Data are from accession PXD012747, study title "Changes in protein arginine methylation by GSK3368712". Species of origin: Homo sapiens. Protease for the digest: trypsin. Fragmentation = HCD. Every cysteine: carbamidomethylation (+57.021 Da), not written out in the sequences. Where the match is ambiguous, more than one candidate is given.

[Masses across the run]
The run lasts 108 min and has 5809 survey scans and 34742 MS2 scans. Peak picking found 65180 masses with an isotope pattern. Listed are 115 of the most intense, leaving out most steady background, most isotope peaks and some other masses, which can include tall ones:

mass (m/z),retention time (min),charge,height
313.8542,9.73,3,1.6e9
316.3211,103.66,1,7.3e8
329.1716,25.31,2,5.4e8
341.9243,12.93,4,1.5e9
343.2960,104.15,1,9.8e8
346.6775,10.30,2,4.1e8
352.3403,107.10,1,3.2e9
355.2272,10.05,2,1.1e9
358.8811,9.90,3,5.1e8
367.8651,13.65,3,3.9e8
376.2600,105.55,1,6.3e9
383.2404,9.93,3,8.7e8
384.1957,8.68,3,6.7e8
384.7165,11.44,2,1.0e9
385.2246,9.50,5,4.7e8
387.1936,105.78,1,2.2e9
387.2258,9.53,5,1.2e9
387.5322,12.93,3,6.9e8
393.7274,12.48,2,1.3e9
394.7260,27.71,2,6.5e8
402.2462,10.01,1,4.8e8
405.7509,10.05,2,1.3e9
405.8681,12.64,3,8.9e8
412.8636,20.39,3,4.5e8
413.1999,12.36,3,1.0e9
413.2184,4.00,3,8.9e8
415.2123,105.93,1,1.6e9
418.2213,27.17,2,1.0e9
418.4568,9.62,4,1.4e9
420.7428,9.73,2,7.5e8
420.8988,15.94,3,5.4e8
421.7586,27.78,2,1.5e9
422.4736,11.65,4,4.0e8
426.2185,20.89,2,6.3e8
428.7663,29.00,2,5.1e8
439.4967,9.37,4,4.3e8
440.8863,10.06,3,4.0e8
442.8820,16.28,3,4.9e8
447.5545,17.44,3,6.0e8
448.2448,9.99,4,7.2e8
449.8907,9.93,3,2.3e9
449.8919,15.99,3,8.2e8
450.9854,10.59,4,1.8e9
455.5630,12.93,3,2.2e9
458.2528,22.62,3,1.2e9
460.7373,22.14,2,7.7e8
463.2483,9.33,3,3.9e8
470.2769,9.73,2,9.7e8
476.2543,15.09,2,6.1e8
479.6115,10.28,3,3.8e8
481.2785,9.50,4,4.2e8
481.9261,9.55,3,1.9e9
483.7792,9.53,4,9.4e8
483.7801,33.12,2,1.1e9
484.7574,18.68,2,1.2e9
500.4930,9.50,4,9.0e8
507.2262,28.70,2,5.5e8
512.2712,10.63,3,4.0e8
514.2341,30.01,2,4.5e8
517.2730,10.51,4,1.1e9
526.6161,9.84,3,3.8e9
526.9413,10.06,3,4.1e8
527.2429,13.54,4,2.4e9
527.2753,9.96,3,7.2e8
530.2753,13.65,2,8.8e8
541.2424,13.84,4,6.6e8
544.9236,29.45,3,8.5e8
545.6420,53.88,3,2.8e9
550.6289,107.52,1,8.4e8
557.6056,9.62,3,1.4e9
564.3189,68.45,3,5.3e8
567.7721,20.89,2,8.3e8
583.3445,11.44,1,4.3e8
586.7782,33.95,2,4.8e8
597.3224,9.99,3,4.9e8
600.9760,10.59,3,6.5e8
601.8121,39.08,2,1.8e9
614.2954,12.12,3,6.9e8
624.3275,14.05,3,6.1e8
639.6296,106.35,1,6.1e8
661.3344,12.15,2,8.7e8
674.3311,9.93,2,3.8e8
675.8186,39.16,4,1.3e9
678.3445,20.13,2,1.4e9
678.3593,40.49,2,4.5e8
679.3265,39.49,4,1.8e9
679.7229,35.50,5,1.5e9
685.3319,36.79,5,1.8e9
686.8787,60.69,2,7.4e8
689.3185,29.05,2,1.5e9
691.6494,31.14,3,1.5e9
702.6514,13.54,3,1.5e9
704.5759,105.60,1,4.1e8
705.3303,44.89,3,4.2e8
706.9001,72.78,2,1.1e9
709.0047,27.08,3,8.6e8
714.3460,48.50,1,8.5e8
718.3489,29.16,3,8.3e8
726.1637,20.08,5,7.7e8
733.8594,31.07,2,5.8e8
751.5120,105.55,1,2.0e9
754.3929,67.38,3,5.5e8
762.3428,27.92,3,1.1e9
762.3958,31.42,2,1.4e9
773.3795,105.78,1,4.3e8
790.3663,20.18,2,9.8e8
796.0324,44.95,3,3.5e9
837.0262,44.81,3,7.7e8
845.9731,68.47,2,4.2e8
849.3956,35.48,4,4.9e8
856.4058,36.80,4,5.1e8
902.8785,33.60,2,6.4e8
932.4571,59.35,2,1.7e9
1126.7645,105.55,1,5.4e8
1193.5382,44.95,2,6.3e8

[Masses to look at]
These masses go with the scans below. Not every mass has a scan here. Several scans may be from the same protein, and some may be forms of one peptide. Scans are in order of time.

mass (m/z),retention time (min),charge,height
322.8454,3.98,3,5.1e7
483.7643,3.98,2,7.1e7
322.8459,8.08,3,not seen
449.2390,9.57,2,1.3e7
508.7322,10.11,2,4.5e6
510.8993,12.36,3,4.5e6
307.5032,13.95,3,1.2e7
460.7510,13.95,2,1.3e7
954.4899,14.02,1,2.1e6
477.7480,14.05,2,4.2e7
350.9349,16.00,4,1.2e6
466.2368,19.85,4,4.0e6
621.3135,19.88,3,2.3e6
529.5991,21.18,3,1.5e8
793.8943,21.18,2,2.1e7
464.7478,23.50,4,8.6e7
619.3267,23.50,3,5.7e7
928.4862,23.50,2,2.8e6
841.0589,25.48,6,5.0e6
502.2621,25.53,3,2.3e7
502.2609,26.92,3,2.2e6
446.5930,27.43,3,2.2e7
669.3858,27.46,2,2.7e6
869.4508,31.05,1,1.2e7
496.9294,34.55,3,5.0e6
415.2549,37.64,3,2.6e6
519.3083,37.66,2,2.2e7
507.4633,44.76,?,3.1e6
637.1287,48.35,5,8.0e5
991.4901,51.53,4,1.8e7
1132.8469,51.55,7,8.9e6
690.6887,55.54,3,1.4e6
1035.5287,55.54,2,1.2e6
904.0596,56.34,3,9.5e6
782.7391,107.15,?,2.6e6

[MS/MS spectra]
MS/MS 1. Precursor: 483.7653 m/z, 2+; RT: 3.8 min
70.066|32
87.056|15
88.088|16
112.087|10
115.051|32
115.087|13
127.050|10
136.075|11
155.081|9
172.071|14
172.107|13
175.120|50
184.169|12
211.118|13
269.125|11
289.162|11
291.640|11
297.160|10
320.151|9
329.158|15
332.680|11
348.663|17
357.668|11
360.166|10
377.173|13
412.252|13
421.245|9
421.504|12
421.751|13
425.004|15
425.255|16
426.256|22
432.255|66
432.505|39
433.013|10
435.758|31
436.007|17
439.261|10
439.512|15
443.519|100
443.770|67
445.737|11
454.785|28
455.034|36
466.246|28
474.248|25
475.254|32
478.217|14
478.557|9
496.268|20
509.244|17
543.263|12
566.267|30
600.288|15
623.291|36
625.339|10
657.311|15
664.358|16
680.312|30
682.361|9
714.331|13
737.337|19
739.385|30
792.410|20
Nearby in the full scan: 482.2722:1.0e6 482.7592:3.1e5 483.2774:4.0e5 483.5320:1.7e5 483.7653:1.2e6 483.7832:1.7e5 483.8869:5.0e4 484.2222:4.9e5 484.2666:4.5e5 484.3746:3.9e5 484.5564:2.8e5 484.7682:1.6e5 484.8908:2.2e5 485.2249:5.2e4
Suggested sequence: GR[+14.0157]GGPGPAQR (confident)
From: pre-mRNA 3' end processing protein WDR33 (WDR33, Q9C0J8)
What each peak is: y1 = 175.120; y6 = 625.339; y7 = 682.361; y8 = 739.385; b6 = 496.268; b7(2+) = 297.160; b8 = 664.358; b8(2+) = 332.680; b9 = 792.410; b2-NH3 = 211.118; parent-NH3(2+) = 475.254; imm P = 70.066; imm R-NH3 = 112.087

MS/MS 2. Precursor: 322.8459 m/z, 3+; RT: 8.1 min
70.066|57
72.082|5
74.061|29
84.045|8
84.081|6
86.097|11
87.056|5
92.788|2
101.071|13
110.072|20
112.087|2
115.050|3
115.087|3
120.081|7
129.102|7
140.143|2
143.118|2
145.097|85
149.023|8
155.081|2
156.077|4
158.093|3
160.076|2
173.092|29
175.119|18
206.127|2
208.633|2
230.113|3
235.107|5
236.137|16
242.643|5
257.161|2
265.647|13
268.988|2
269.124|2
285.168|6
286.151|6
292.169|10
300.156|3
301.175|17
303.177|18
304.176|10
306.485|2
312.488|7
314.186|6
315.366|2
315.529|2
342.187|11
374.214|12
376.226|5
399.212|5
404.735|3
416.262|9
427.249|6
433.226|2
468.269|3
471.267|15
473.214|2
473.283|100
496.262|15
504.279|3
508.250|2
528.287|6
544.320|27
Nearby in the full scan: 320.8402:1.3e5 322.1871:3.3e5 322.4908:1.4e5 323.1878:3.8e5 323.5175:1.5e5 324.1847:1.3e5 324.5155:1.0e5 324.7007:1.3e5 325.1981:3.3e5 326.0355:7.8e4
Suggested sequence: GR[+14.0157]GGPGPAQR (confident)
From: pre-mRNA 3' end processing protein WDR33 (WDR33, Q9C0J8)
What each peak is: y1 = 175.119; y2 = 303.177; y3 = 374.214; y4 = 471.267; y4(2+) = 236.137; y5 = 528.287; b3 = 285.168; b4 = 342.187; b6 = 496.262; y1-NH3 = 158.093; y2-NH3 = 286.151; a6 = 468.269; internal-GGPG = 269.124; imm P = 70.066; imm Q-NH3 = 84.045; imm Q = 101.071; imm R-NH3 = 112.087

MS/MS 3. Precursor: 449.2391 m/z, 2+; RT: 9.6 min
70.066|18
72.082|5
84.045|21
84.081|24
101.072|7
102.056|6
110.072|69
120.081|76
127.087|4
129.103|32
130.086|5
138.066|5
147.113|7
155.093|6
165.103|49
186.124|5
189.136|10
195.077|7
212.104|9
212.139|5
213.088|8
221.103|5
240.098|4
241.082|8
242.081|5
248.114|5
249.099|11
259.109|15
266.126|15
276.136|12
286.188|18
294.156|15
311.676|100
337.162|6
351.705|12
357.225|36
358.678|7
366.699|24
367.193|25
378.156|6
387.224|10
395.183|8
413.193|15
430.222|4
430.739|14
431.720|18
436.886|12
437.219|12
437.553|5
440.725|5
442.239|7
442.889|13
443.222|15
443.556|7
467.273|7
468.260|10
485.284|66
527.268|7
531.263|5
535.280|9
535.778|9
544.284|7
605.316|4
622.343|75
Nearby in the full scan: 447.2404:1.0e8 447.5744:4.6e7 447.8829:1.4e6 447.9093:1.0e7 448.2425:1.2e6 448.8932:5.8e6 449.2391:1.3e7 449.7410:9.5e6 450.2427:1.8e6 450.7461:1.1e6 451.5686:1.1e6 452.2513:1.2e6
Suggested sequence: FQHQAPR[+14.0157] (confident)
From: pre-mRNA 3' end processing protein WDR33 (WDR33, Q9C0J8)
What each peak is: y1 = 189.136; y2 = 286.188; y3 = 357.225; y4 = 485.284; y5 = 622.343; y5(2+) = 311.676; b2 = 276.136; b3 = 413.193; y4-H2O = 467.273; y4-NH3 = 468.260; y5-NH3 = 605.316; y6-NH3(2+) = 367.193; b2-NH3 = 259.109; b3-H2O = 395.183; parent-NH3(2+) = 440.725; internal-QH = 266.126; internal-HQA = 337.162; imm P = 70.066; imm Q-NH3 = 84.045; imm Q = 101.072; imm H = 110.072; imm F = 120.081

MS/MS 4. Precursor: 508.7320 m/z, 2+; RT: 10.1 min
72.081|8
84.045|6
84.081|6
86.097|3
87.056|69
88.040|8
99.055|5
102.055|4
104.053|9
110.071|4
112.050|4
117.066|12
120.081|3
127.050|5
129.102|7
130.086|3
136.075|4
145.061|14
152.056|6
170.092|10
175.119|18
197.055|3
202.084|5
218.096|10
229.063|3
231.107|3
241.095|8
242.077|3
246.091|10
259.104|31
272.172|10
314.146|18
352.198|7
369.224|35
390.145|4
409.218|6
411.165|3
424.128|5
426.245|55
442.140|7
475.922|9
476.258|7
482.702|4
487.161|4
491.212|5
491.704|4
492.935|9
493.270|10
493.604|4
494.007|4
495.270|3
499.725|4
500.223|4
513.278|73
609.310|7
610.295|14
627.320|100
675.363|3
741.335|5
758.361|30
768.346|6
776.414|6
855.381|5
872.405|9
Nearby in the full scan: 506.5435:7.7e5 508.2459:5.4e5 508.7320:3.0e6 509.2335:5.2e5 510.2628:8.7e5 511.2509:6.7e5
Suggested sequence: GSNMNSGPPR (confident)
From: pre-mRNA 3' end processing protein WDR33 (WDR33, Q9C0J8)
What each peak is: y1 = 175.119; y2 = 272.172; y3 = 369.224; y4 = 426.245; y5 = 513.278; y6 = 627.320; y7 = 758.361; y8 = 872.405; b2 = 145.061; b3 = 259.104; b4 = 390.145; y3-NH3 = 352.198; y4-NH3 = 409.218; y5-H2O = 495.270; y6-H2O = 609.310; y6-NH3 = 610.295; y7-NH3 = 741.335; y8-NH3 = 855.381; b2-H2O = 127.050; b3-H2O = 241.095; b3-NH3 = 242.077; b5-NH3 = 487.161; a2 = 117.066; a3 = 231.107; parent-H2O(2+) = 499.725; parent-NH3(2+) = 500.223; internal-SN = 202.084; internal-NM-CO = 218.096; internal-NM = 246.091; imm N = 87.056; imm M = 104.053

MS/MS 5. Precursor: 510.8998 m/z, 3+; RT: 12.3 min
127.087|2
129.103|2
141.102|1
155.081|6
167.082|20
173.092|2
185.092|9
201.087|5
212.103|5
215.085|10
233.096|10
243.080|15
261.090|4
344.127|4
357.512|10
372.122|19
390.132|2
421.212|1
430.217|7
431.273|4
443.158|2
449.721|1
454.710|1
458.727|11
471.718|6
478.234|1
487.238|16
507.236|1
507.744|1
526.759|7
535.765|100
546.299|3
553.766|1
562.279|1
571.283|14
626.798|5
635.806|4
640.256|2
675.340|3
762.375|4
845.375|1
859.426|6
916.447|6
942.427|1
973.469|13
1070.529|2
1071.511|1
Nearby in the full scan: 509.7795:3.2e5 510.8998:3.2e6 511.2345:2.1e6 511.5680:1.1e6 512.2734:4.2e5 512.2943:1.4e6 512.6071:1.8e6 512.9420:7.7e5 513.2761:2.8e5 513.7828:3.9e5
Suggested sequence: EMEAPGGPSEDR[+14.0157]GGK (confident)
From: pre-mRNA 3' end processing protein WDR33 (WDR33, Q9C0J8)
What each peak is: y4 = 431.273; y5 = 546.299; y6 = 675.340; y7 = 762.375; y8 = 859.426; y8(2+) = 430.217; y9 = 916.447; y9(2+) = 458.727; y10 = 973.469; y10(2+) = 487.238; y11 = 1070.529; y11(2+) = 535.765; y12(2+) = 571.283; y13(2+) = 635.806; b2 = 261.090; b3 = 390.132; y1-H2O = 129.103; y8-H2O(2+) = 421.212; y9-H2O(2+) = 449.721; y10-H2O(2+) = 478.234; y11-H2O(2+) = 526.759; y12-H2O(2+) = 562.279; y13-H2O(2+) = 626.798; b2-H2O = 243.080; b3-H2O = 372.122; b4-H2O = 443.158; a2 = 233.096; internal-PG-CO = 127.087; internal-PG = 155.081; internal-PS-H2O = 167.082; internal-EA-CO = 173.092; internal-PS = 185.092; internal-EA = 201.087; internal-PGG = 212.103

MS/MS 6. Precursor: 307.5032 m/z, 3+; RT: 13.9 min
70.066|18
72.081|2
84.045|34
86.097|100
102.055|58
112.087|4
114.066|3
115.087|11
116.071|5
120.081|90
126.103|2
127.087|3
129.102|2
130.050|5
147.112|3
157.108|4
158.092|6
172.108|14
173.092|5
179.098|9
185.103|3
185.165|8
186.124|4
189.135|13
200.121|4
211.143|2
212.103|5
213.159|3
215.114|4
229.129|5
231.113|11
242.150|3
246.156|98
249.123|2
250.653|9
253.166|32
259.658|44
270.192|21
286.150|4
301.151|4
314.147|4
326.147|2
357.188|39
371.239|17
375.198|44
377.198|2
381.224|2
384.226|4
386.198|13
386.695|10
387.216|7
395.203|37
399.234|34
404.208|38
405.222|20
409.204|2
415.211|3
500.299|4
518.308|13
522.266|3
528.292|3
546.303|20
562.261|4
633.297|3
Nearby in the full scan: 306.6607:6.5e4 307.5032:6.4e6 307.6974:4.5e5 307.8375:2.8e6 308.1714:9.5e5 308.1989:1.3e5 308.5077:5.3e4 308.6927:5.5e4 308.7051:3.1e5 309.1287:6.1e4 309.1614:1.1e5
Suggested sequence: LREFEGR[+14.0157] (confident)
From: pre-mRNA 3' end processing protein WDR33 (WDR33, Q9C0J8)
What each peak is: y1 = 189.135; y2 = 246.156; y3 = 375.198; y4 = 522.266; y6(2+) = 404.208; b2 = 270.192; b3 = 399.234; b3(2+) = 200.121; b4 = 546.303; y1-NH3 = 172.108; y2-NH3 = 229.129; y3-H2O = 357.188; y3-H2O(2+) = 179.098; y5-H2O = 633.297; y6-H2O(2+) = 395.203; b2-NH3 = 253.166; b2-NH3(2+) = 127.087; b3-H2O = 381.224; b4-H2O = 528.292; a3 = 371.239; a4 = 518.308; internal-RE = 286.150; internal-REFE = 562.261; imm E-H2O = 84.045; imm L/I = 86.097; imm E = 102.055; imm R-NH3 = 112.087; imm F = 120.081

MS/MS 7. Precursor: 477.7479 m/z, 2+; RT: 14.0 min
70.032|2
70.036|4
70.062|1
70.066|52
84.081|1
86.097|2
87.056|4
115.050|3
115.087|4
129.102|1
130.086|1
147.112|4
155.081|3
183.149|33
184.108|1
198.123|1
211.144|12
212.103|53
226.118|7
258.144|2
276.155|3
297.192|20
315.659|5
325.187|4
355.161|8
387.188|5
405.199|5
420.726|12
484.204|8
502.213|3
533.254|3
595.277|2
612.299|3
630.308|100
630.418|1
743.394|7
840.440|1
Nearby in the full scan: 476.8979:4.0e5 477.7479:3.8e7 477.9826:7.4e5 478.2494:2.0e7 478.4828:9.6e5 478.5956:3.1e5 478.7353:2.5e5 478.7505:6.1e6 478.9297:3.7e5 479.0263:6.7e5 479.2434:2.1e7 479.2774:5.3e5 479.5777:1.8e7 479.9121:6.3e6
Suggested sequence: GGPLPQEEK (confident)
From: pre-mRNA 3' end processing protein WDR33 (WDR33, Q9C0J8)
What each peak is: y1 = 147.112; y2 = 276.155; y3 = 405.199; y4 = 533.254; y5 = 630.308; y5(2+) = 315.659; y6 = 743.394; y7 = 840.440; y7(2+) = 420.726; b2 = 115.050; b3 = 212.103; b4 = 325.187; y1-H2O = 129.102; y1-NH3 = 130.086; y2-H2O = 258.144; y3-H2O = 387.188; y5-H2O = 612.299; a2 = 87.056; a3 = 184.108; a4 = 297.192; internal-GP = 155.081; internal-PL-CO = 183.149; internal-PQ-CO = 198.123; internal-PL = 211.144; internal-PQ = 226.118; internal-PQE = 355.161; internal-PQEE = 484.204; imm P = 70.066; imm K-NH3 = 84.081; imm L/I = 86.097

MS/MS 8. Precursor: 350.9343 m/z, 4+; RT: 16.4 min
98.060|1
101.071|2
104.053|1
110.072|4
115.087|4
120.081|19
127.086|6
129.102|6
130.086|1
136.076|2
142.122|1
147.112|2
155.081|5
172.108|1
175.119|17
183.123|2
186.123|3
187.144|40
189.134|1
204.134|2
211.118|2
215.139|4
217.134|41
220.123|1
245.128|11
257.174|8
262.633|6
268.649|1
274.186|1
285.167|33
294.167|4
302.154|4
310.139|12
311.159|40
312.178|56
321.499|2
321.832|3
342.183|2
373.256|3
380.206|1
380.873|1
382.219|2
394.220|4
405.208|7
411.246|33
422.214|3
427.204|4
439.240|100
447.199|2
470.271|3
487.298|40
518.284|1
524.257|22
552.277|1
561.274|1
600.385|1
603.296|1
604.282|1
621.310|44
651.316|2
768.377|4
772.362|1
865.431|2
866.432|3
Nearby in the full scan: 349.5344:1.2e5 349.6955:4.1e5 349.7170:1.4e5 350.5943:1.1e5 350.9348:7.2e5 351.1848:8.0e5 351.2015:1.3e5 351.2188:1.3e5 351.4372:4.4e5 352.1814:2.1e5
Suggested sequence: R[+14.0157]GGPGPPFPPDHR (confident)
From: pre-mRNA 3' end processing protein WDR33 (WDR33, Q9C0J8)
What each peak is: y1 = 175.119; y2 = 312.178; y3 = 427.204; y4 = 524.257; y4(2+) = 262.633; y5 = 621.310; y5(2+) = 311.159; y6 = 768.377; y7 = 865.431; y8(3+) = 321.499; b3 = 285.167; b4 = 382.219; b5 = 439.240; b5(2+) = 220.123; b6(2+) = 268.649; y2-H2O = 294.167; y5-H2O = 603.296; y5-NH3 = 604.282; y5-H2O(2+) = 302.154; b2-NH3 = 211.118; b5-NH3 = 422.214; b6-H2O = 518.284; a3 = 257.174; a5 = 411.246; internal-GP-CO = 127.086; internal-GP = 155.081; internal-PF-CO = 217.134; internal-PF = 245.128; internal-PPD = 310.139; internal-PPF = 342.183; internal-PPDH = 447.199; internal-PPFPPD = 651.316; imm H = 110.072; imm F = 120.081; y7 13C = 866.432

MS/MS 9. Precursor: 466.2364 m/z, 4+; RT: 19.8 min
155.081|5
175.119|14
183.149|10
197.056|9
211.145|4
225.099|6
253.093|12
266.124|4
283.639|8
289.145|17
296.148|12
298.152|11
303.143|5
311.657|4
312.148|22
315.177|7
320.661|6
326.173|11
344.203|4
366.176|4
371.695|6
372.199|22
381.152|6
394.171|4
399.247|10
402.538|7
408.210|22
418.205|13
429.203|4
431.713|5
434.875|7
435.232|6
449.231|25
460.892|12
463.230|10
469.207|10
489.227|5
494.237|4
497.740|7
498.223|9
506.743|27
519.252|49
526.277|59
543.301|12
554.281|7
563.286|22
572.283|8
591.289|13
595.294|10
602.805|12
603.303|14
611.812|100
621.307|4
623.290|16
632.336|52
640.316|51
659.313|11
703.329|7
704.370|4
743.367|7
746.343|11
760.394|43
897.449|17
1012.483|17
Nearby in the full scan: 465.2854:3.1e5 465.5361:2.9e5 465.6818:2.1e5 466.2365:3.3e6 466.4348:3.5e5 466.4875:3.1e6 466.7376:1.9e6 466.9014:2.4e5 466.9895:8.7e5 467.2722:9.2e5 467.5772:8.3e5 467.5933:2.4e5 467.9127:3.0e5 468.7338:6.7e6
Suggested sequence: GSR[+14.0157]GPGNPLDHQITNER (confident)
From: Melanoma inhibitory activity protein 2 (MIA2, Q96PC5)
What each peak is: y1 = 175.119; y3 = 418.205; y4 = 519.252; y5 = 632.336; y6 = 760.394; y7 = 897.449; y7(2+) = 449.231; y8 = 1012.483; y8(2+) = 506.743; y9(2+) = 563.286; y10(2+) = 611.812; y10(3+) = 408.210; b3 = 315.177; b4 = 372.199; b6 = 526.277; b7 = 640.316; b7(2+) = 320.661; y6-NH3 = 743.367; y6-H2O(2+) = 371.695; y8-H2O(2+) = 497.740; y9-H2O(2+) = 554.281; y10-H2O(2+) = 602.805; y10-NH3(2+) = 603.303; b3-NH3 = 298.152; b7-NH3 = 623.290; b7-H2O(2+) = 311.657; b7-NH3(2+) = 312.148; a4 = 344.203; internal-GP = 155.081; internal-PL-CO = 183.149; internal-PL = 211.145; internal-DH-CO = 225.099; internal-DH = 253.093; internal-HQ = 266.124; internal-PLD = 326.173; internal-LDH = 366.176; internal-DHQ = 381.152; internal-PLDH = 463.230; internal-LDHQ = 494.237; internal-PLDHQ = 591.289; internal-PLDHQI = 704.370

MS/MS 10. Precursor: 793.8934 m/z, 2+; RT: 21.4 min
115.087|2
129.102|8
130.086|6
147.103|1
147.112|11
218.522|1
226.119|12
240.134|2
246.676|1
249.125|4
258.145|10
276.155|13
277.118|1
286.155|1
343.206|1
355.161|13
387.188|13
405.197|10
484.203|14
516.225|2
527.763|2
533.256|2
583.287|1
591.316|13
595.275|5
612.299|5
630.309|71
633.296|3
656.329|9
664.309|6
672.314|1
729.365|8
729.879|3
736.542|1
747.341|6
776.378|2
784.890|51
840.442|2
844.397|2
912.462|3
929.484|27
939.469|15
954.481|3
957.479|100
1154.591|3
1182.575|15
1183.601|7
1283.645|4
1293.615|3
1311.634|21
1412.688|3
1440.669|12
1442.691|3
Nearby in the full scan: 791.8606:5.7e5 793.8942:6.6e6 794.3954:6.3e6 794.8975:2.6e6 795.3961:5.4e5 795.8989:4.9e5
Against scan 7, this peptide measures about 632.29 Da heavier. Shared peaks include that scan's y1, y2, y3, y4, y5 and y7. Shifted by that mass: that scan's b2 to 747.341 (b7 here), b3 to 844.397 (b8 here), b4 to 957.479 (b9 here).
Suggested sequence: EFEGR[+14.0157]GGPLPQEEK (confident)
From: pre-mRNA 3' end processing protein WDR33 (WDR33, Q9C0J8)
What each peak is: y1 = 147.112; y2 = 276.155; y3 = 405.197; y4 = 533.256; y5 = 630.309; y7 = 840.442; y9 = 954.481; y11(2+) = 591.316; y13(2+) = 729.365; b2 = 277.118; b5 = 633.296; b7 = 747.341; b8 = 844.397; b9 = 957.479; b10(2+) = 527.763; b11 = 1182.575; b12 = 1311.634; b13 = 1440.669; y1-H2O = 129.102; y1-NH3 = 130.086; y2-H2O = 258.145; y3-H2O = 387.188; y4-NH3 = 516.225; y5-H2O = 612.299; b6-H2O = 672.314; b9-H2O = 939.469; b11-NH3(2+) = 583.287; b12-H2O = 1293.615; a2 = 249.125; a9 = 929.484; a11 = 1154.591; parent-H2O(2+) = 784.890; internal-PQ = 226.119; internal-PQE = 355.161; internal-PQEE = 484.203

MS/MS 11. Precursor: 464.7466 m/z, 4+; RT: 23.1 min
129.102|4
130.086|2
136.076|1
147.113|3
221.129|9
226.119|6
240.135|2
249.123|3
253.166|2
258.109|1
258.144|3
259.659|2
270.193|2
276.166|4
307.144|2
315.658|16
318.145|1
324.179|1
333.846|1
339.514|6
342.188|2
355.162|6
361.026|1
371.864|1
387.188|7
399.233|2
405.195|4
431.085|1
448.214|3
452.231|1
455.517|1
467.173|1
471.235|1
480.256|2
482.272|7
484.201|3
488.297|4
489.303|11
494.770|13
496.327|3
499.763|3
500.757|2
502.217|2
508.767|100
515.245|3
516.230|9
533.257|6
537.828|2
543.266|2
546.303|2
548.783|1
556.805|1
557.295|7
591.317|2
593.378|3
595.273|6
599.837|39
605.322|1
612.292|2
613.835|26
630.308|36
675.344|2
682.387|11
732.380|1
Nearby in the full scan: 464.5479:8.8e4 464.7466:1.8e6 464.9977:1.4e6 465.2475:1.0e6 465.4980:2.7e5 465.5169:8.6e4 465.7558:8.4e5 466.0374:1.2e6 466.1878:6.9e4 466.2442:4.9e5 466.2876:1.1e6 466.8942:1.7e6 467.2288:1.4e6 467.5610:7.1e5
Against scan 10, the neutral mass is about 269.19 Da heavier. Recurring here: scan 10's y1, y3, y4, y5 and y11(2+). Moved by the same mass: scan 10's b2 to 546.303 (b4 here).
Suggested sequence: LREFEGR[+14.0157]GGPLPQEEK (confident)
From: pre-mRNA 3' end processing protein WDR33 (WDR33, Q9C0J8)
What each peak is: y1 = 147.113; y3 = 405.195; y4 = 533.257; y5 = 630.308; y5(2+) = 315.658; y11(2+) = 591.317; b2 = 270.193; b3 = 399.233; b4 = 546.303; b5 = 675.344; b8(2+) = 480.256; b9(2+) = 508.767; b9(3+) = 339.514; b10(2+) = 557.295; b10(3+) = 371.864; b11(2+) = 613.835; y1-H2O = 129.102; y1-NH3 = 130.086; y2-H2O = 258.144; y3-H2O = 387.188; y4-H2O = 515.245; y4-NH3 = 516.230; y5-H2O = 612.292; y5-NH3(2+) = 307.144; b2-NH3 = 253.166; b9-H2O(2+) = 499.763; b10-NH3(2+) = 548.783; b11-NH3(2+) = 605.322; internal-PQ = 226.119; internal-QE = 258.109; internal-GR[+14.0157]GG = 342.188; internal-PQE = 355.162; internal-PQEE = 484.201

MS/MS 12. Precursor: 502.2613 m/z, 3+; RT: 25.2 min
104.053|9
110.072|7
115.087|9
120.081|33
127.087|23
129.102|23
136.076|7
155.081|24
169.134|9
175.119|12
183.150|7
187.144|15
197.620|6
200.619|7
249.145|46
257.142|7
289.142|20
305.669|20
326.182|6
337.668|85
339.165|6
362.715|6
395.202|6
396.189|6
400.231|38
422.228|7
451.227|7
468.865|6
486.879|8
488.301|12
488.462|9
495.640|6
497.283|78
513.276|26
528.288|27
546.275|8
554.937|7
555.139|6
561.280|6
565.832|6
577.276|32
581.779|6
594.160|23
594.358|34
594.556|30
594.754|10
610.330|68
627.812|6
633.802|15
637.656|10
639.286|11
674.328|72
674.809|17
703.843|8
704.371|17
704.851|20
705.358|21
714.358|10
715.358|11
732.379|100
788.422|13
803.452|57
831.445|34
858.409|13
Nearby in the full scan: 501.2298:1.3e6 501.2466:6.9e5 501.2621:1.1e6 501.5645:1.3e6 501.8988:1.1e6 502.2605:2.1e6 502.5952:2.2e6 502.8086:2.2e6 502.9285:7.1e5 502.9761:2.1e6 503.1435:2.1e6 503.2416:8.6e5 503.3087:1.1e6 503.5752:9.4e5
Suggested sequence: R[+14.0157]GGVSGFGVPPASM[+15.9949]R (confident)
From: Derlin-1 (DERL1, Q9BUN8)
What each peak is: y1 = 175.119; y5 = 577.276; y5(2+) = 289.142; y6 = 674.328; y6(2+) = 337.668; b6 = 528.288; b8 = 732.379; b9 = 831.445; b11(2+) = 513.276; y5-CH4SO(2+) = 257.142; y6-CH4SO = 610.330; y6-CH4SO(2+) = 305.669; b8-NH3 = 715.358; a9 = 803.452; imm M = 104.053; imm F = 120.081

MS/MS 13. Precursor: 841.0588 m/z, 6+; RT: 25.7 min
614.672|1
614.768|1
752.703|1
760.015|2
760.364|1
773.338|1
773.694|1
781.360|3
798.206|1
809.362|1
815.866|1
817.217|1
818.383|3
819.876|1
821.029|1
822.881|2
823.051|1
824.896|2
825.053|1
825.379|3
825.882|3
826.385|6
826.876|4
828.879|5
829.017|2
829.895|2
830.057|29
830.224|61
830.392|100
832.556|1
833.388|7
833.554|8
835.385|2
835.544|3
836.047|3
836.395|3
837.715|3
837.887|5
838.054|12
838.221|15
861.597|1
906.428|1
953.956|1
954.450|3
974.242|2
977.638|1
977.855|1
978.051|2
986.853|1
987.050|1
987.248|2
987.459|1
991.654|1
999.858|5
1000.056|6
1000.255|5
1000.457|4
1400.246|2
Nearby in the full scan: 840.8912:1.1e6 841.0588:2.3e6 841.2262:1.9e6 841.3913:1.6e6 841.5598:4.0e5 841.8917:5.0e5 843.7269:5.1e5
Suggested sequence: none found

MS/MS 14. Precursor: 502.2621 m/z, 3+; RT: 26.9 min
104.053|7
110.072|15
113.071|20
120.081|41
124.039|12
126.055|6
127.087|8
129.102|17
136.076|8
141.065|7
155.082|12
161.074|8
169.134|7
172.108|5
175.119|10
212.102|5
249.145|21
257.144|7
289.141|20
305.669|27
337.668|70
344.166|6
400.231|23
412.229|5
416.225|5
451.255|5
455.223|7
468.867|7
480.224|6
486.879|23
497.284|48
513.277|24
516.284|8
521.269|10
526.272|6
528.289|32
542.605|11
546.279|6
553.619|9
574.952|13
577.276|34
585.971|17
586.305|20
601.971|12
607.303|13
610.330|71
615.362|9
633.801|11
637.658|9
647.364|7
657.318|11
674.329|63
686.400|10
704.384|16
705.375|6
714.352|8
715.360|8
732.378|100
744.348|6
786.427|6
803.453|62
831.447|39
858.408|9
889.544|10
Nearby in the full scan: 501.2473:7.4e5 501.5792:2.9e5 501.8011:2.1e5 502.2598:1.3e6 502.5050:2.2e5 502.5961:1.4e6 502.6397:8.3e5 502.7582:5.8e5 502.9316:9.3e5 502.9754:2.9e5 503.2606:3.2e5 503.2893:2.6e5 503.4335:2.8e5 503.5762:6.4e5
The same precursor as scan 12, but 2 min later. Shared peaks include scan 12's b8, b9, b11(2+), y1, y5, y5(2+), y6 and y6(2+).
Suggested sequence: R[+14.0157]GGVSGFGVPPASM[+15.9949]R (fairly confident)
From: Derlin-1 (DERL1, Q9BUN8)
What each peak is: y1 = 175.119; y4 = 480.224; y5 = 577.276; y5(2+) = 289.141; y6 = 674.329; y6(2+) = 337.668; b6 = 528.289; b8 = 732.378; b9 = 831.447; b9(2+) = 416.225; b11(2+) = 513.277; y5-CH4SO(2+) = 257.144; y6-CH4SO = 610.330; y6-CH4SO(2+) = 305.669; b14-NH3(2+) = 657.318; a8 = 704.384; a9 = 803.453; imm M = 104.053; imm F = 120.081

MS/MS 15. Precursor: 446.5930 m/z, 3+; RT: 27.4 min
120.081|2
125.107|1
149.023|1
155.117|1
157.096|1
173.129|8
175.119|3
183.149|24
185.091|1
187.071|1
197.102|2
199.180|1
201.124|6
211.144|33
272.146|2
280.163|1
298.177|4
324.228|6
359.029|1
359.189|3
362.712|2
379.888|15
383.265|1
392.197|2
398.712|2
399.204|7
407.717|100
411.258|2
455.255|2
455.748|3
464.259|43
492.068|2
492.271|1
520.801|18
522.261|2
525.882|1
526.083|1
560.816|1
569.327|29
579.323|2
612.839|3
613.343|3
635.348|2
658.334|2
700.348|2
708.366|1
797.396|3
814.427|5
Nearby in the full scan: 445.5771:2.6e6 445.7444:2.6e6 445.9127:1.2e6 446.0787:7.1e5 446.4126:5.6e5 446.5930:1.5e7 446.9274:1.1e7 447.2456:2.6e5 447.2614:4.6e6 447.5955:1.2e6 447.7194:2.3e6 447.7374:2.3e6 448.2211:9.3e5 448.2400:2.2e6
Suggested sequence: LSPLLPGGGGR[+14.0157]GSR (confident)
From: Melanoma inhibitory activity protein 2 (MIA2, Q96PC5)
What each peak is: y1 = 175.119; y8(2+) = 359.189; y9 = 814.427; y9(2+) = 407.717; y10(2+) = 464.259; y11(2+) = 520.801; y12(2+) = 569.327; y12(3+) = 379.888; y13(2+) = 612.839; b2 = 201.124; b3 = 298.177; b4 = 411.258; y8-NH3 = 700.348; y9-NH3 = 797.396; y9-H2O(2+) = 398.712; y9-NH3(2+) = 399.204; y10-H2O(2+) = 455.255; y10-NH3(2+) = 455.748; y12-NH3(2+) = 560.816; b3-H2O = 280.163; a2 = 173.129; a4 = 383.265; internal-SP-CO = 157.096; internal-PL-CO = 183.149; internal-SP = 185.091; internal-PL = 211.144; internal-PLL = 324.228; y13(2+) 13C = 613.343

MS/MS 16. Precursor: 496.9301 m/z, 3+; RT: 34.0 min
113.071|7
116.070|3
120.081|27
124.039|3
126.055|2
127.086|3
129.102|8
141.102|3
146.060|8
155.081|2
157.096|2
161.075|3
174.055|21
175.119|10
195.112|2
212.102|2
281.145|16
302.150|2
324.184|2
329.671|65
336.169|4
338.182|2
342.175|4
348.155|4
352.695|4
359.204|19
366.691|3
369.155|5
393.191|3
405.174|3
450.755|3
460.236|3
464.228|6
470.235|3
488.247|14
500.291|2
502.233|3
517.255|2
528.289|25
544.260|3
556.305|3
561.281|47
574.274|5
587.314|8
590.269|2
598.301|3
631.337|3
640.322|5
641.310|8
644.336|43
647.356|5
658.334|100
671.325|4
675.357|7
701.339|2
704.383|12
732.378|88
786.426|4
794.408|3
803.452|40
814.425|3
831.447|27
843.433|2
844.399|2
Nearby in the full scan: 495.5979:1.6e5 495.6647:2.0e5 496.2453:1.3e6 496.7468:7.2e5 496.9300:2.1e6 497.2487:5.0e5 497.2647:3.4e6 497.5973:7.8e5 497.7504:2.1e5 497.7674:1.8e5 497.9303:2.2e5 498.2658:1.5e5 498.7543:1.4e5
Against scan 12, this peptide measures about 15.99 Da lighter. Recurring here: scan 12's b6, b8, b9 and y1. Shifted by that mass, divided by the ion's charge: scan 12's y5 to 561.281, y5(2+) to 281.145, y6 to 658.334, y6(2+) to 329.671.
Suggested sequence: R[+14.0157]GGVSGFGVPPASMR (confident)
From: Derlin-1 (DERL1, Q9BUN8)
What each peak is: y1 = 175.119; y3 = 393.191; y4 = 464.228; y5 = 561.281; y5(2+) = 281.145; y6 = 658.334; y6(2+) = 329.671; y8 = 814.425; b6 = 528.289; b7 = 675.357; b7(2+) = 338.182; b8 = 732.378; b8(2+) = 366.691; b9 = 831.447; y5-NH3 = 544.260; y6-H2O = 640.322; y6-NH3 = 641.310; a6 = 500.291; a8 = 704.383; a9 = 803.452; internal-GV-CO = 129.102; internal-GV = 157.096; internal-PP = 195.112; imm F = 120.081

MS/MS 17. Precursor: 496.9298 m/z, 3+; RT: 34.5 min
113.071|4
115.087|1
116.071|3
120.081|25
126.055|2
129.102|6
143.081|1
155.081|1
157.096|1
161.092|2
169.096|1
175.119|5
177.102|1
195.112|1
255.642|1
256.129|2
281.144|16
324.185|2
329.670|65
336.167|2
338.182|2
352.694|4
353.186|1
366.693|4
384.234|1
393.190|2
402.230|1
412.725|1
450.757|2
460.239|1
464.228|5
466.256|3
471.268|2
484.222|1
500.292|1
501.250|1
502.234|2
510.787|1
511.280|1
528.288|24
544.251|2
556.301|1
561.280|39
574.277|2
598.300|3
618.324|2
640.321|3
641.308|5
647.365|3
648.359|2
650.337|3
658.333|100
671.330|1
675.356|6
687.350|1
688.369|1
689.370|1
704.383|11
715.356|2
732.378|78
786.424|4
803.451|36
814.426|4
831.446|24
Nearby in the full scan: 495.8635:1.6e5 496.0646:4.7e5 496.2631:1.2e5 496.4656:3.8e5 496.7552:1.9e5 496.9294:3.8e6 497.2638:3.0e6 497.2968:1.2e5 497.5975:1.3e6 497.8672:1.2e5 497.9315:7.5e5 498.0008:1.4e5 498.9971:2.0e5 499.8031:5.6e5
Same precursor as scan 16. The peaks in common include that scan's y1, y3, y4, y5, y5(2+), y6, y6(2+) and y8.
Suggested sequence: R[+14.0157]GGVSGFGVPPASMR (confident)
From: Derlin-1 (DERL1, Q9BUN8)
What each peak is: y1 = 175.119; y3 = 393.190; y4 = 464.228; y5 = 561.280; y5(2+) = 281.144; y6 = 658.333; y6(2+) = 329.670; y8 = 814.426; b4 = 384.234; b5 = 471.268; b6 = 528.288; b7 = 675.356; b7(2+) = 338.182; b8 = 732.378; b8(2+) = 366.693; b9 = 831.446; y5-NH3 = 544.251; y6-H2O = 640.321; y6-NH3 = 641.308; y10-NH3(2+) = 501.250; b6-H2O(2+) = 255.642; b8-NH3 = 715.356; a6 = 500.292; a7 = 647.365; a8 = 704.383; a9 = 803.451; internal-GV-CO = 129.102; internal-GV = 157.096; internal-PA = 169.096; internal-PP = 195.112; internal-PAS = 256.129; internal-PPASM = 484.222; imm F = 120.081

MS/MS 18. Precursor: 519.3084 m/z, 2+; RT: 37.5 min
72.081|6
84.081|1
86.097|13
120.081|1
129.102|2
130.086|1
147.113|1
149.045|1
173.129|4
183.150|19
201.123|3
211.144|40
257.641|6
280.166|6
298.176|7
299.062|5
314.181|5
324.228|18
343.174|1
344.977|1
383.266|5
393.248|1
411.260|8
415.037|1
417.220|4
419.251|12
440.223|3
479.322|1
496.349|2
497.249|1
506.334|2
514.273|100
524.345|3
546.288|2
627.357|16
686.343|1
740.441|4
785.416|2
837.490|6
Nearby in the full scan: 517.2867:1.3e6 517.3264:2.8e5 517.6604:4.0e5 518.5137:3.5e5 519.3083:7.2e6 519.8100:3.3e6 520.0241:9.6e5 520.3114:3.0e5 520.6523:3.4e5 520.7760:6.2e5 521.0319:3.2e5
Compared with scan 15, this peptide measures about 300.15 Da lighter. Recurring here: that scan's b2, b3 and b4. Moved by the same mass, divided by the ion's charge: scan 15's y9 to 514.273 (y6 here), y9(2+) to 257.641 (y6(2+) here), y10(2+) to 314.181 (y7(2+) here), y12(2+) to 419.251 (y9(2+) here).
Suggested sequence: LSPLLPGGGGR[+14.0157] (confident)
From: Melanoma inhibitory activity protein 2 (MIA2, Q96PC5)
What each peak is: y5 = 417.220; y6 = 514.273; y6(2+) = 257.641; y7 = 627.357; y7(2+) = 314.181; y8 = 740.441; y9 = 837.490; y9(2+) = 419.251; b2 = 201.123; b3 = 298.176; b4 = 411.260; b5 = 524.345; y4-NH3 = 343.174; y6-NH3 = 497.249; b3-H2O = 280.166; b4-H2O = 393.248; b5-H2O = 506.334; a2 = 173.129; a4 = 383.266; a5 = 496.349; internal-PL-CO = 183.150; internal-PL = 211.144; internal-PLL = 324.228; imm L/I = 86.097

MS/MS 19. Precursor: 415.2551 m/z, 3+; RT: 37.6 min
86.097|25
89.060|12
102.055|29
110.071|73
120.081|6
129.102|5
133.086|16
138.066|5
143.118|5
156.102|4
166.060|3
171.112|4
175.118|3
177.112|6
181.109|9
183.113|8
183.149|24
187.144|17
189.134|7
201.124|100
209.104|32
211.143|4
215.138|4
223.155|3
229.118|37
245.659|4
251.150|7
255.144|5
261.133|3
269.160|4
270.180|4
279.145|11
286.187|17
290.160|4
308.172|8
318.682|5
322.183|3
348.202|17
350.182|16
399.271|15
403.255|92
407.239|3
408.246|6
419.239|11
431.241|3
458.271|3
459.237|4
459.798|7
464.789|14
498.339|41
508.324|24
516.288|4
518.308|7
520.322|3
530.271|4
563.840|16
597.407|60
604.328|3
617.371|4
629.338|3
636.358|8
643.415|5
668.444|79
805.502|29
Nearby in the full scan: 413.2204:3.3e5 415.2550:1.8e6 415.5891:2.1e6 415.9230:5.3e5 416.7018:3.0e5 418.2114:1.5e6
Suggested sequence: VEPIHAVVLPR[+14.0157] (confident)
From: Zinc finger CCCH-type with G patch domain-containing protein (ZGPAT, Q8N5A5)
What each peak is: y1 = 189.134; y2 = 286.187; y3 = 399.271; y4 = 498.339; y5 = 597.407; y6 = 668.444; y7 = 805.502; y7(2+) = 403.255; y8(2+) = 459.798; y9(2+) = 508.324; b2 = 229.118; y2-NH3 = 269.160; y10-H2O(2+) = 563.840; b6-H2O = 629.338; a2 = 201.124; internal-AV-CO = 143.118; internal-AV = 171.112; internal-HA-CO = 181.109; internal-PI-CO = 183.149; internal-HA = 209.104; internal-PI = 211.143; internal-IH-CO = 223.155; internal-IH = 251.150; internal-AVV = 270.180; internal-HAV = 308.172; internal-PIH = 348.202; internal-HAVV = 407.239; internal-PIHA = 419.239; internal-PIHAV = 518.308; imm L/I = 86.097; imm E = 102.055; imm H = 110.071

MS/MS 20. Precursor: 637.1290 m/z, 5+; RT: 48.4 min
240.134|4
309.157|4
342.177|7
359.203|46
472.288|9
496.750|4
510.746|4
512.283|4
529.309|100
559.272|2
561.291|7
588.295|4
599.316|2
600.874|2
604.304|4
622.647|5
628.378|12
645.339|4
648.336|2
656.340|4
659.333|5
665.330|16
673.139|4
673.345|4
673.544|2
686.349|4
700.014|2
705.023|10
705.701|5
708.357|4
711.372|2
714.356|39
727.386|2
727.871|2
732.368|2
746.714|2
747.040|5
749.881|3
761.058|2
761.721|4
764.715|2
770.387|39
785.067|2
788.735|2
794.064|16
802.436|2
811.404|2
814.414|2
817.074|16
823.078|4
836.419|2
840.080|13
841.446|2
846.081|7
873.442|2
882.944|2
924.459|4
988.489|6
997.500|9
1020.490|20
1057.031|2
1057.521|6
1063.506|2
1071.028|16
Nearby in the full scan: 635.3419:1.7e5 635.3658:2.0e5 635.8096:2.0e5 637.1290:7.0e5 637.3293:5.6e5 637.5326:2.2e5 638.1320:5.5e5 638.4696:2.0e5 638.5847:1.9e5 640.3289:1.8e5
Suggested sequence: YGDIR[+14.0157]TYHPPAQLTHTQFPAASSVGLPSR (confident)
From: Msx2-interacting protein (SPEN, Q96T58)
What each peak is: y3 = 359.203; y4 = 472.288; y5 = 529.309; y6 = 628.378; y8 = 802.436; b8 = 1020.490; b8(2+) = 510.746; b9(2+) = 559.272; b14(2+) = 814.414; b15(2+) = 882.944; b16(3+) = 622.647; b17(2+) = 997.500; b17(3+) = 665.330; b18(2+) = 1071.028; b18(3+) = 714.356; b19(3+) = 746.714; b20(3+) = 770.387; b21(3+) = 794.064; b22(3+) = 823.078; y3-NH3 = 342.177; y5-NH3 = 512.283; b16-H2O(2+) = 924.459; b17-H2O(2+) = 988.489; internal-PAA = 240.134

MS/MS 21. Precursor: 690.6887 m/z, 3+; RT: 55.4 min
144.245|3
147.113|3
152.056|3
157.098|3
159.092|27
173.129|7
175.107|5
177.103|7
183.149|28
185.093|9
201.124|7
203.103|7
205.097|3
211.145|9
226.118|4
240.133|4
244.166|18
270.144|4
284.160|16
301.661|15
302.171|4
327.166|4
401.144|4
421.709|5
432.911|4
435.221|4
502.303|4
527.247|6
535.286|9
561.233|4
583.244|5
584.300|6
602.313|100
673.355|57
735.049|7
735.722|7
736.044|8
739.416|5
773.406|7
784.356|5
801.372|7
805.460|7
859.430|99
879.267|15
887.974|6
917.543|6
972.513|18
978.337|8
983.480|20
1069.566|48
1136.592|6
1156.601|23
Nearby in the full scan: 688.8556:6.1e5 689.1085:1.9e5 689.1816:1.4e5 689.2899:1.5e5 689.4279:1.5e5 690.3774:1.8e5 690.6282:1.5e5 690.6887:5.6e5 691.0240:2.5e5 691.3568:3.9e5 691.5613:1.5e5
Suggested sequence: TTVVNDNGLSPIWAPTQEK (confident)
From: 1-phosphatidylinositol 4,5-bisphosphate phosphodiesterase gamma-2 (PLCG2, P16885)
What each peak is: y1 = 147.113; y5 = 602.313; y5(2+) = 301.661; y6 = 673.355; y7 = 859.430; y8 = 972.513; y9 = 1069.566; y9(2+) = 535.286; y10 = 1156.601; b2 = 203.103; b3 = 302.171; b8 = 801.372; y5-H2O = 584.300; y7-NH3(2+) = 421.709; b2-H2O = 185.093; b3-H2O = 284.160; b10-H2O = 983.480; a2 = 175.107; internal-TV-CO = 173.129; internal-PI-CO = 183.149; internal-TV = 201.124; internal-PI = 211.145; internal-APT = 270.144; internal-PTQ = 327.166; internal-NDNG = 401.144; imm W = 159.092

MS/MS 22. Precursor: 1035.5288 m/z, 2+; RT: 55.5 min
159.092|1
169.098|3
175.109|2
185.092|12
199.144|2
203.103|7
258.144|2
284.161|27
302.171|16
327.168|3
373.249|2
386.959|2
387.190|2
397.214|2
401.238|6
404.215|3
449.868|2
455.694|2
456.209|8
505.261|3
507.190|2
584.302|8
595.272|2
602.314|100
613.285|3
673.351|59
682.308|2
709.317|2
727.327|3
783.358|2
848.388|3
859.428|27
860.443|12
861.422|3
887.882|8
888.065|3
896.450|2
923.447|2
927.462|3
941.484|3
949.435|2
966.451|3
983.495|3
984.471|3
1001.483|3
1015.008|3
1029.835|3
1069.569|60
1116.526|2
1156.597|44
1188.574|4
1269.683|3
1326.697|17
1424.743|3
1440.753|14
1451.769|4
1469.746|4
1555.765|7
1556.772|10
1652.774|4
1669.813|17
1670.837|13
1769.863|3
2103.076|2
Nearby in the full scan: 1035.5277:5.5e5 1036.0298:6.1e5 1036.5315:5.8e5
Same neutral mass as scan 21, in a different charge state and at about the same time. Shared peaks include that scan's b2, b3, y5, y6, y7, y9 and y10.
Suggested sequence: TTVVNDNGLSPIWAPTQEK (confident)
From: 1-phosphatidylinositol 4,5-bisphosphate phosphodiesterase gamma-2 (PLCG2, P16885)
What each peak is: y3 = 404.215; y4 = 505.261; y5 = 602.314; y6 = 673.351; y7 = 859.428; y9 = 1069.569; y10 = 1156.597; y11 = 1269.683; y12 = 1326.697; y13 = 1440.753; y14 = 1555.765; y15 = 1669.813; b2 = 203.103; b3 = 302.171; b4 = 401.238; b10 = 1001.483; y2-H2O = 258.144; y3-NH3 = 387.190; y5-H2O = 584.302; y15-NH3 = 1652.774; b2-H2O = 185.092; b3-H2O = 284.161; b6-NH3 = 613.285; b7-NH3 = 727.327; b8-H2O = 783.358; b9-H2O = 896.450; b10-NH3 = 984.471; a2 = 175.109; internal-AP = 169.098; internal-VV = 199.144; internal-PTQ = 327.168; internal-PTQE = 456.209; imm W = 159.092; y14 13C = 1556.772

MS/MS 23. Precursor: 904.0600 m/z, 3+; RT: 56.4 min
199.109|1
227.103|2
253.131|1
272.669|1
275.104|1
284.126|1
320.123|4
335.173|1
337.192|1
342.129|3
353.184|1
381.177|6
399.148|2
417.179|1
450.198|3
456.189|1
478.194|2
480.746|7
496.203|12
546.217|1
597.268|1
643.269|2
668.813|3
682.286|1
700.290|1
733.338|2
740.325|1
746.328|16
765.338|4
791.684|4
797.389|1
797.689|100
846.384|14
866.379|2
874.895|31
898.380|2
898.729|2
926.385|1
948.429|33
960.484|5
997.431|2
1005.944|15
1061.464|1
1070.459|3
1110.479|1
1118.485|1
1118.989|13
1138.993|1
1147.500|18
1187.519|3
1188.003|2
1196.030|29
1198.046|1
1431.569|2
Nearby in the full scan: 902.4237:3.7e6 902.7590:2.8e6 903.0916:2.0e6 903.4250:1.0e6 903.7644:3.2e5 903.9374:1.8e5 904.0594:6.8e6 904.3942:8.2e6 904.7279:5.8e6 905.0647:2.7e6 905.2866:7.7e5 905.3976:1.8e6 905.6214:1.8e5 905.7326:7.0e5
Suggested sequence: DGFPGPEDFGPEENFDASEEAAR[+14.0157]GR (fairly confident); else DGFPGPEDFGPEENFDASEEAARGR[+14.0157] (doubtful)
Same sequence; the site is what is uncertain.
From: pre-mRNA 3' end processing protein WDR33 (WDR33, Q9C0J8)
What each peak is for the first candidate: y5(2+) = 272.669; y6(2+) = 337.192; y9 = 960.484; y9(2+) = 480.746; y12(2+) = 668.813; y13(2+) = 733.338; y15(2+) = 846.384; y16(2+) = 874.895; y17(2+) = 948.429; y18(2+) = 1005.944; y19(2+) = 1070.459; y20(2+) = 1118.989; y21(2+) = 1147.500; y22(2+) = 1196.030; y22(3+) = 797.689; b3 = 320.123; b4 = 417.179; b7 = 700.290; y16-NH3(2+) = 866.379; y18-NH3(2+) = 997.431; y19-H2O(2+) = 1061.464; y20-NH3(2+) = 1110.479; y21-NH3(2+) = 1138.993; y22-NH3(2+) = 1187.519; b5-H2O = 456.189; b7-H2O = 682.286; parent-NH3(3+) = 898.380; internal-PE-CO = 199.109; internal-PE = 227.103; internal-GPE = 284.126; internal-PED = 342.129; internal-PGPE = 381.177; internal-GPED = 399.148; internal-PGPED = 496.203; internal-PEDFG = 546.217; internal-PGPEDF = 643.269

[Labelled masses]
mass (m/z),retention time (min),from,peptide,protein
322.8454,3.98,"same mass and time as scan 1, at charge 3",GR[+14.0157]GGPGPAQR,WDR33
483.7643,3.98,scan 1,GR[+14.0157]GGPGPAQR,WDR33
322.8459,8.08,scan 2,GR[+14.0157]GGPGPAQR,WDR33
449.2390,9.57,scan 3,FQHQAPR[+14.0157],WDR33
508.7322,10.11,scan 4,GSNMNSGPPR,WDR33
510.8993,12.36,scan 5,EMEAPGGPSEDR[+14.0157]GGK,WDR33
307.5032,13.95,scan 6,LREFEGR[+14.0157],WDR33
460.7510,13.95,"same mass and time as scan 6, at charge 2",LREFEGR[+14.0157],WDR33
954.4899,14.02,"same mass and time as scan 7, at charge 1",GGPLPQEEK,WDR33
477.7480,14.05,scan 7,GGPLPQEEK,WDR33
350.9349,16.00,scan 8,R[+14.0157]GGPGPPFPPDHR,WDR33
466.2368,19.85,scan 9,GSR[+14.0157]GPGNPLDHQITNER,MIA2
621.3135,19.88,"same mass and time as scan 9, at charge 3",GSR[+14.0157]GPGNPLDHQITNER,MIA2
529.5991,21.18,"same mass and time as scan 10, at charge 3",EFEGR[+14.0157]GGPLPQEEK,WDR33
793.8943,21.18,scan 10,EFEGR[+14.0157]GGPLPQEEK,WDR33
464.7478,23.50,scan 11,LREFEGR[+14.0157]GGPLPQEEK,WDR33
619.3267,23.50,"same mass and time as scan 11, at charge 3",LREFEGR[+14.0157]GGPLPQEEK,WDR33
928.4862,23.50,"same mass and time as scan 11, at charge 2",LREFEGR[+14.0157]GGPLPQEEK,WDR33
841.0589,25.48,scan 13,unassigned,-
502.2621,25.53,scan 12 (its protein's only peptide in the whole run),R[+14.0157]GGVSGFGVPPASM[+15.9949]R,DERL1 (rests on one peptide)
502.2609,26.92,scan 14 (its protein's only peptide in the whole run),R[+14.0157]GGVSGFGVPPASM[+15.9949]R,DERL1 (rests on one peptide)
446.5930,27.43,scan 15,LSPLLPGGGGR[+14.0157]GSR,MIA2
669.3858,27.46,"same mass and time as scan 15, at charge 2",LSPLLPGGGGR[+14.0157]GSR,MIA2
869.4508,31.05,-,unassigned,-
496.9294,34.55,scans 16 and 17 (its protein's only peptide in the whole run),R[+14.0157]GGVSGFGVPPASMR,DERL1 (rests on one peptide)
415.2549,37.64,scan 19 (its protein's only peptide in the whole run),VEPIHAVVLPR[+14.0157],ZGPAT (rests on one peptide)
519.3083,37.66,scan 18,LSPLLPGGGGR[+14.0157],MIA2
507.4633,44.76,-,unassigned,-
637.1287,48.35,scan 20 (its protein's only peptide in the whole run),YGDIR[+14.0157]TYHPPAQLTHTQFPAASSVGLPSR,SPEN (rests on one peptide)
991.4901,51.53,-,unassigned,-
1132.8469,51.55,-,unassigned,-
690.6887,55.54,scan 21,TTVVNDNGLSPIWAPTQEK,PLCG2
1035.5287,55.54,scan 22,TTVVNDNGLSPIWAPTQEK,PLCG2
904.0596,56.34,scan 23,DGFPGPEDFGPEENFDASEEAAR[+14.0157]GR (site uncertain),WDR33
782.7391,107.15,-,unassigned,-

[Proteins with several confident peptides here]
- Scans 1, 2, 3, 4, 5, 6, 7, 8, 10, 11 and 23: 10 peptides of pre-mRNA 3' end processing protein WDR33 (WDR33, Q9C0J8). These scans cover residues 17-23, 1029-1044, 1047-1059, 1122-1146, 1246-1270 and 1316-1325 of its 1336 residues.
- Scans 9, 15 and 18: 3 peptides of Melanoma inhibitory activity protein 2 (MIA2, Q96PC5). These scans cover residues 1155-1182 of its 1412 residues.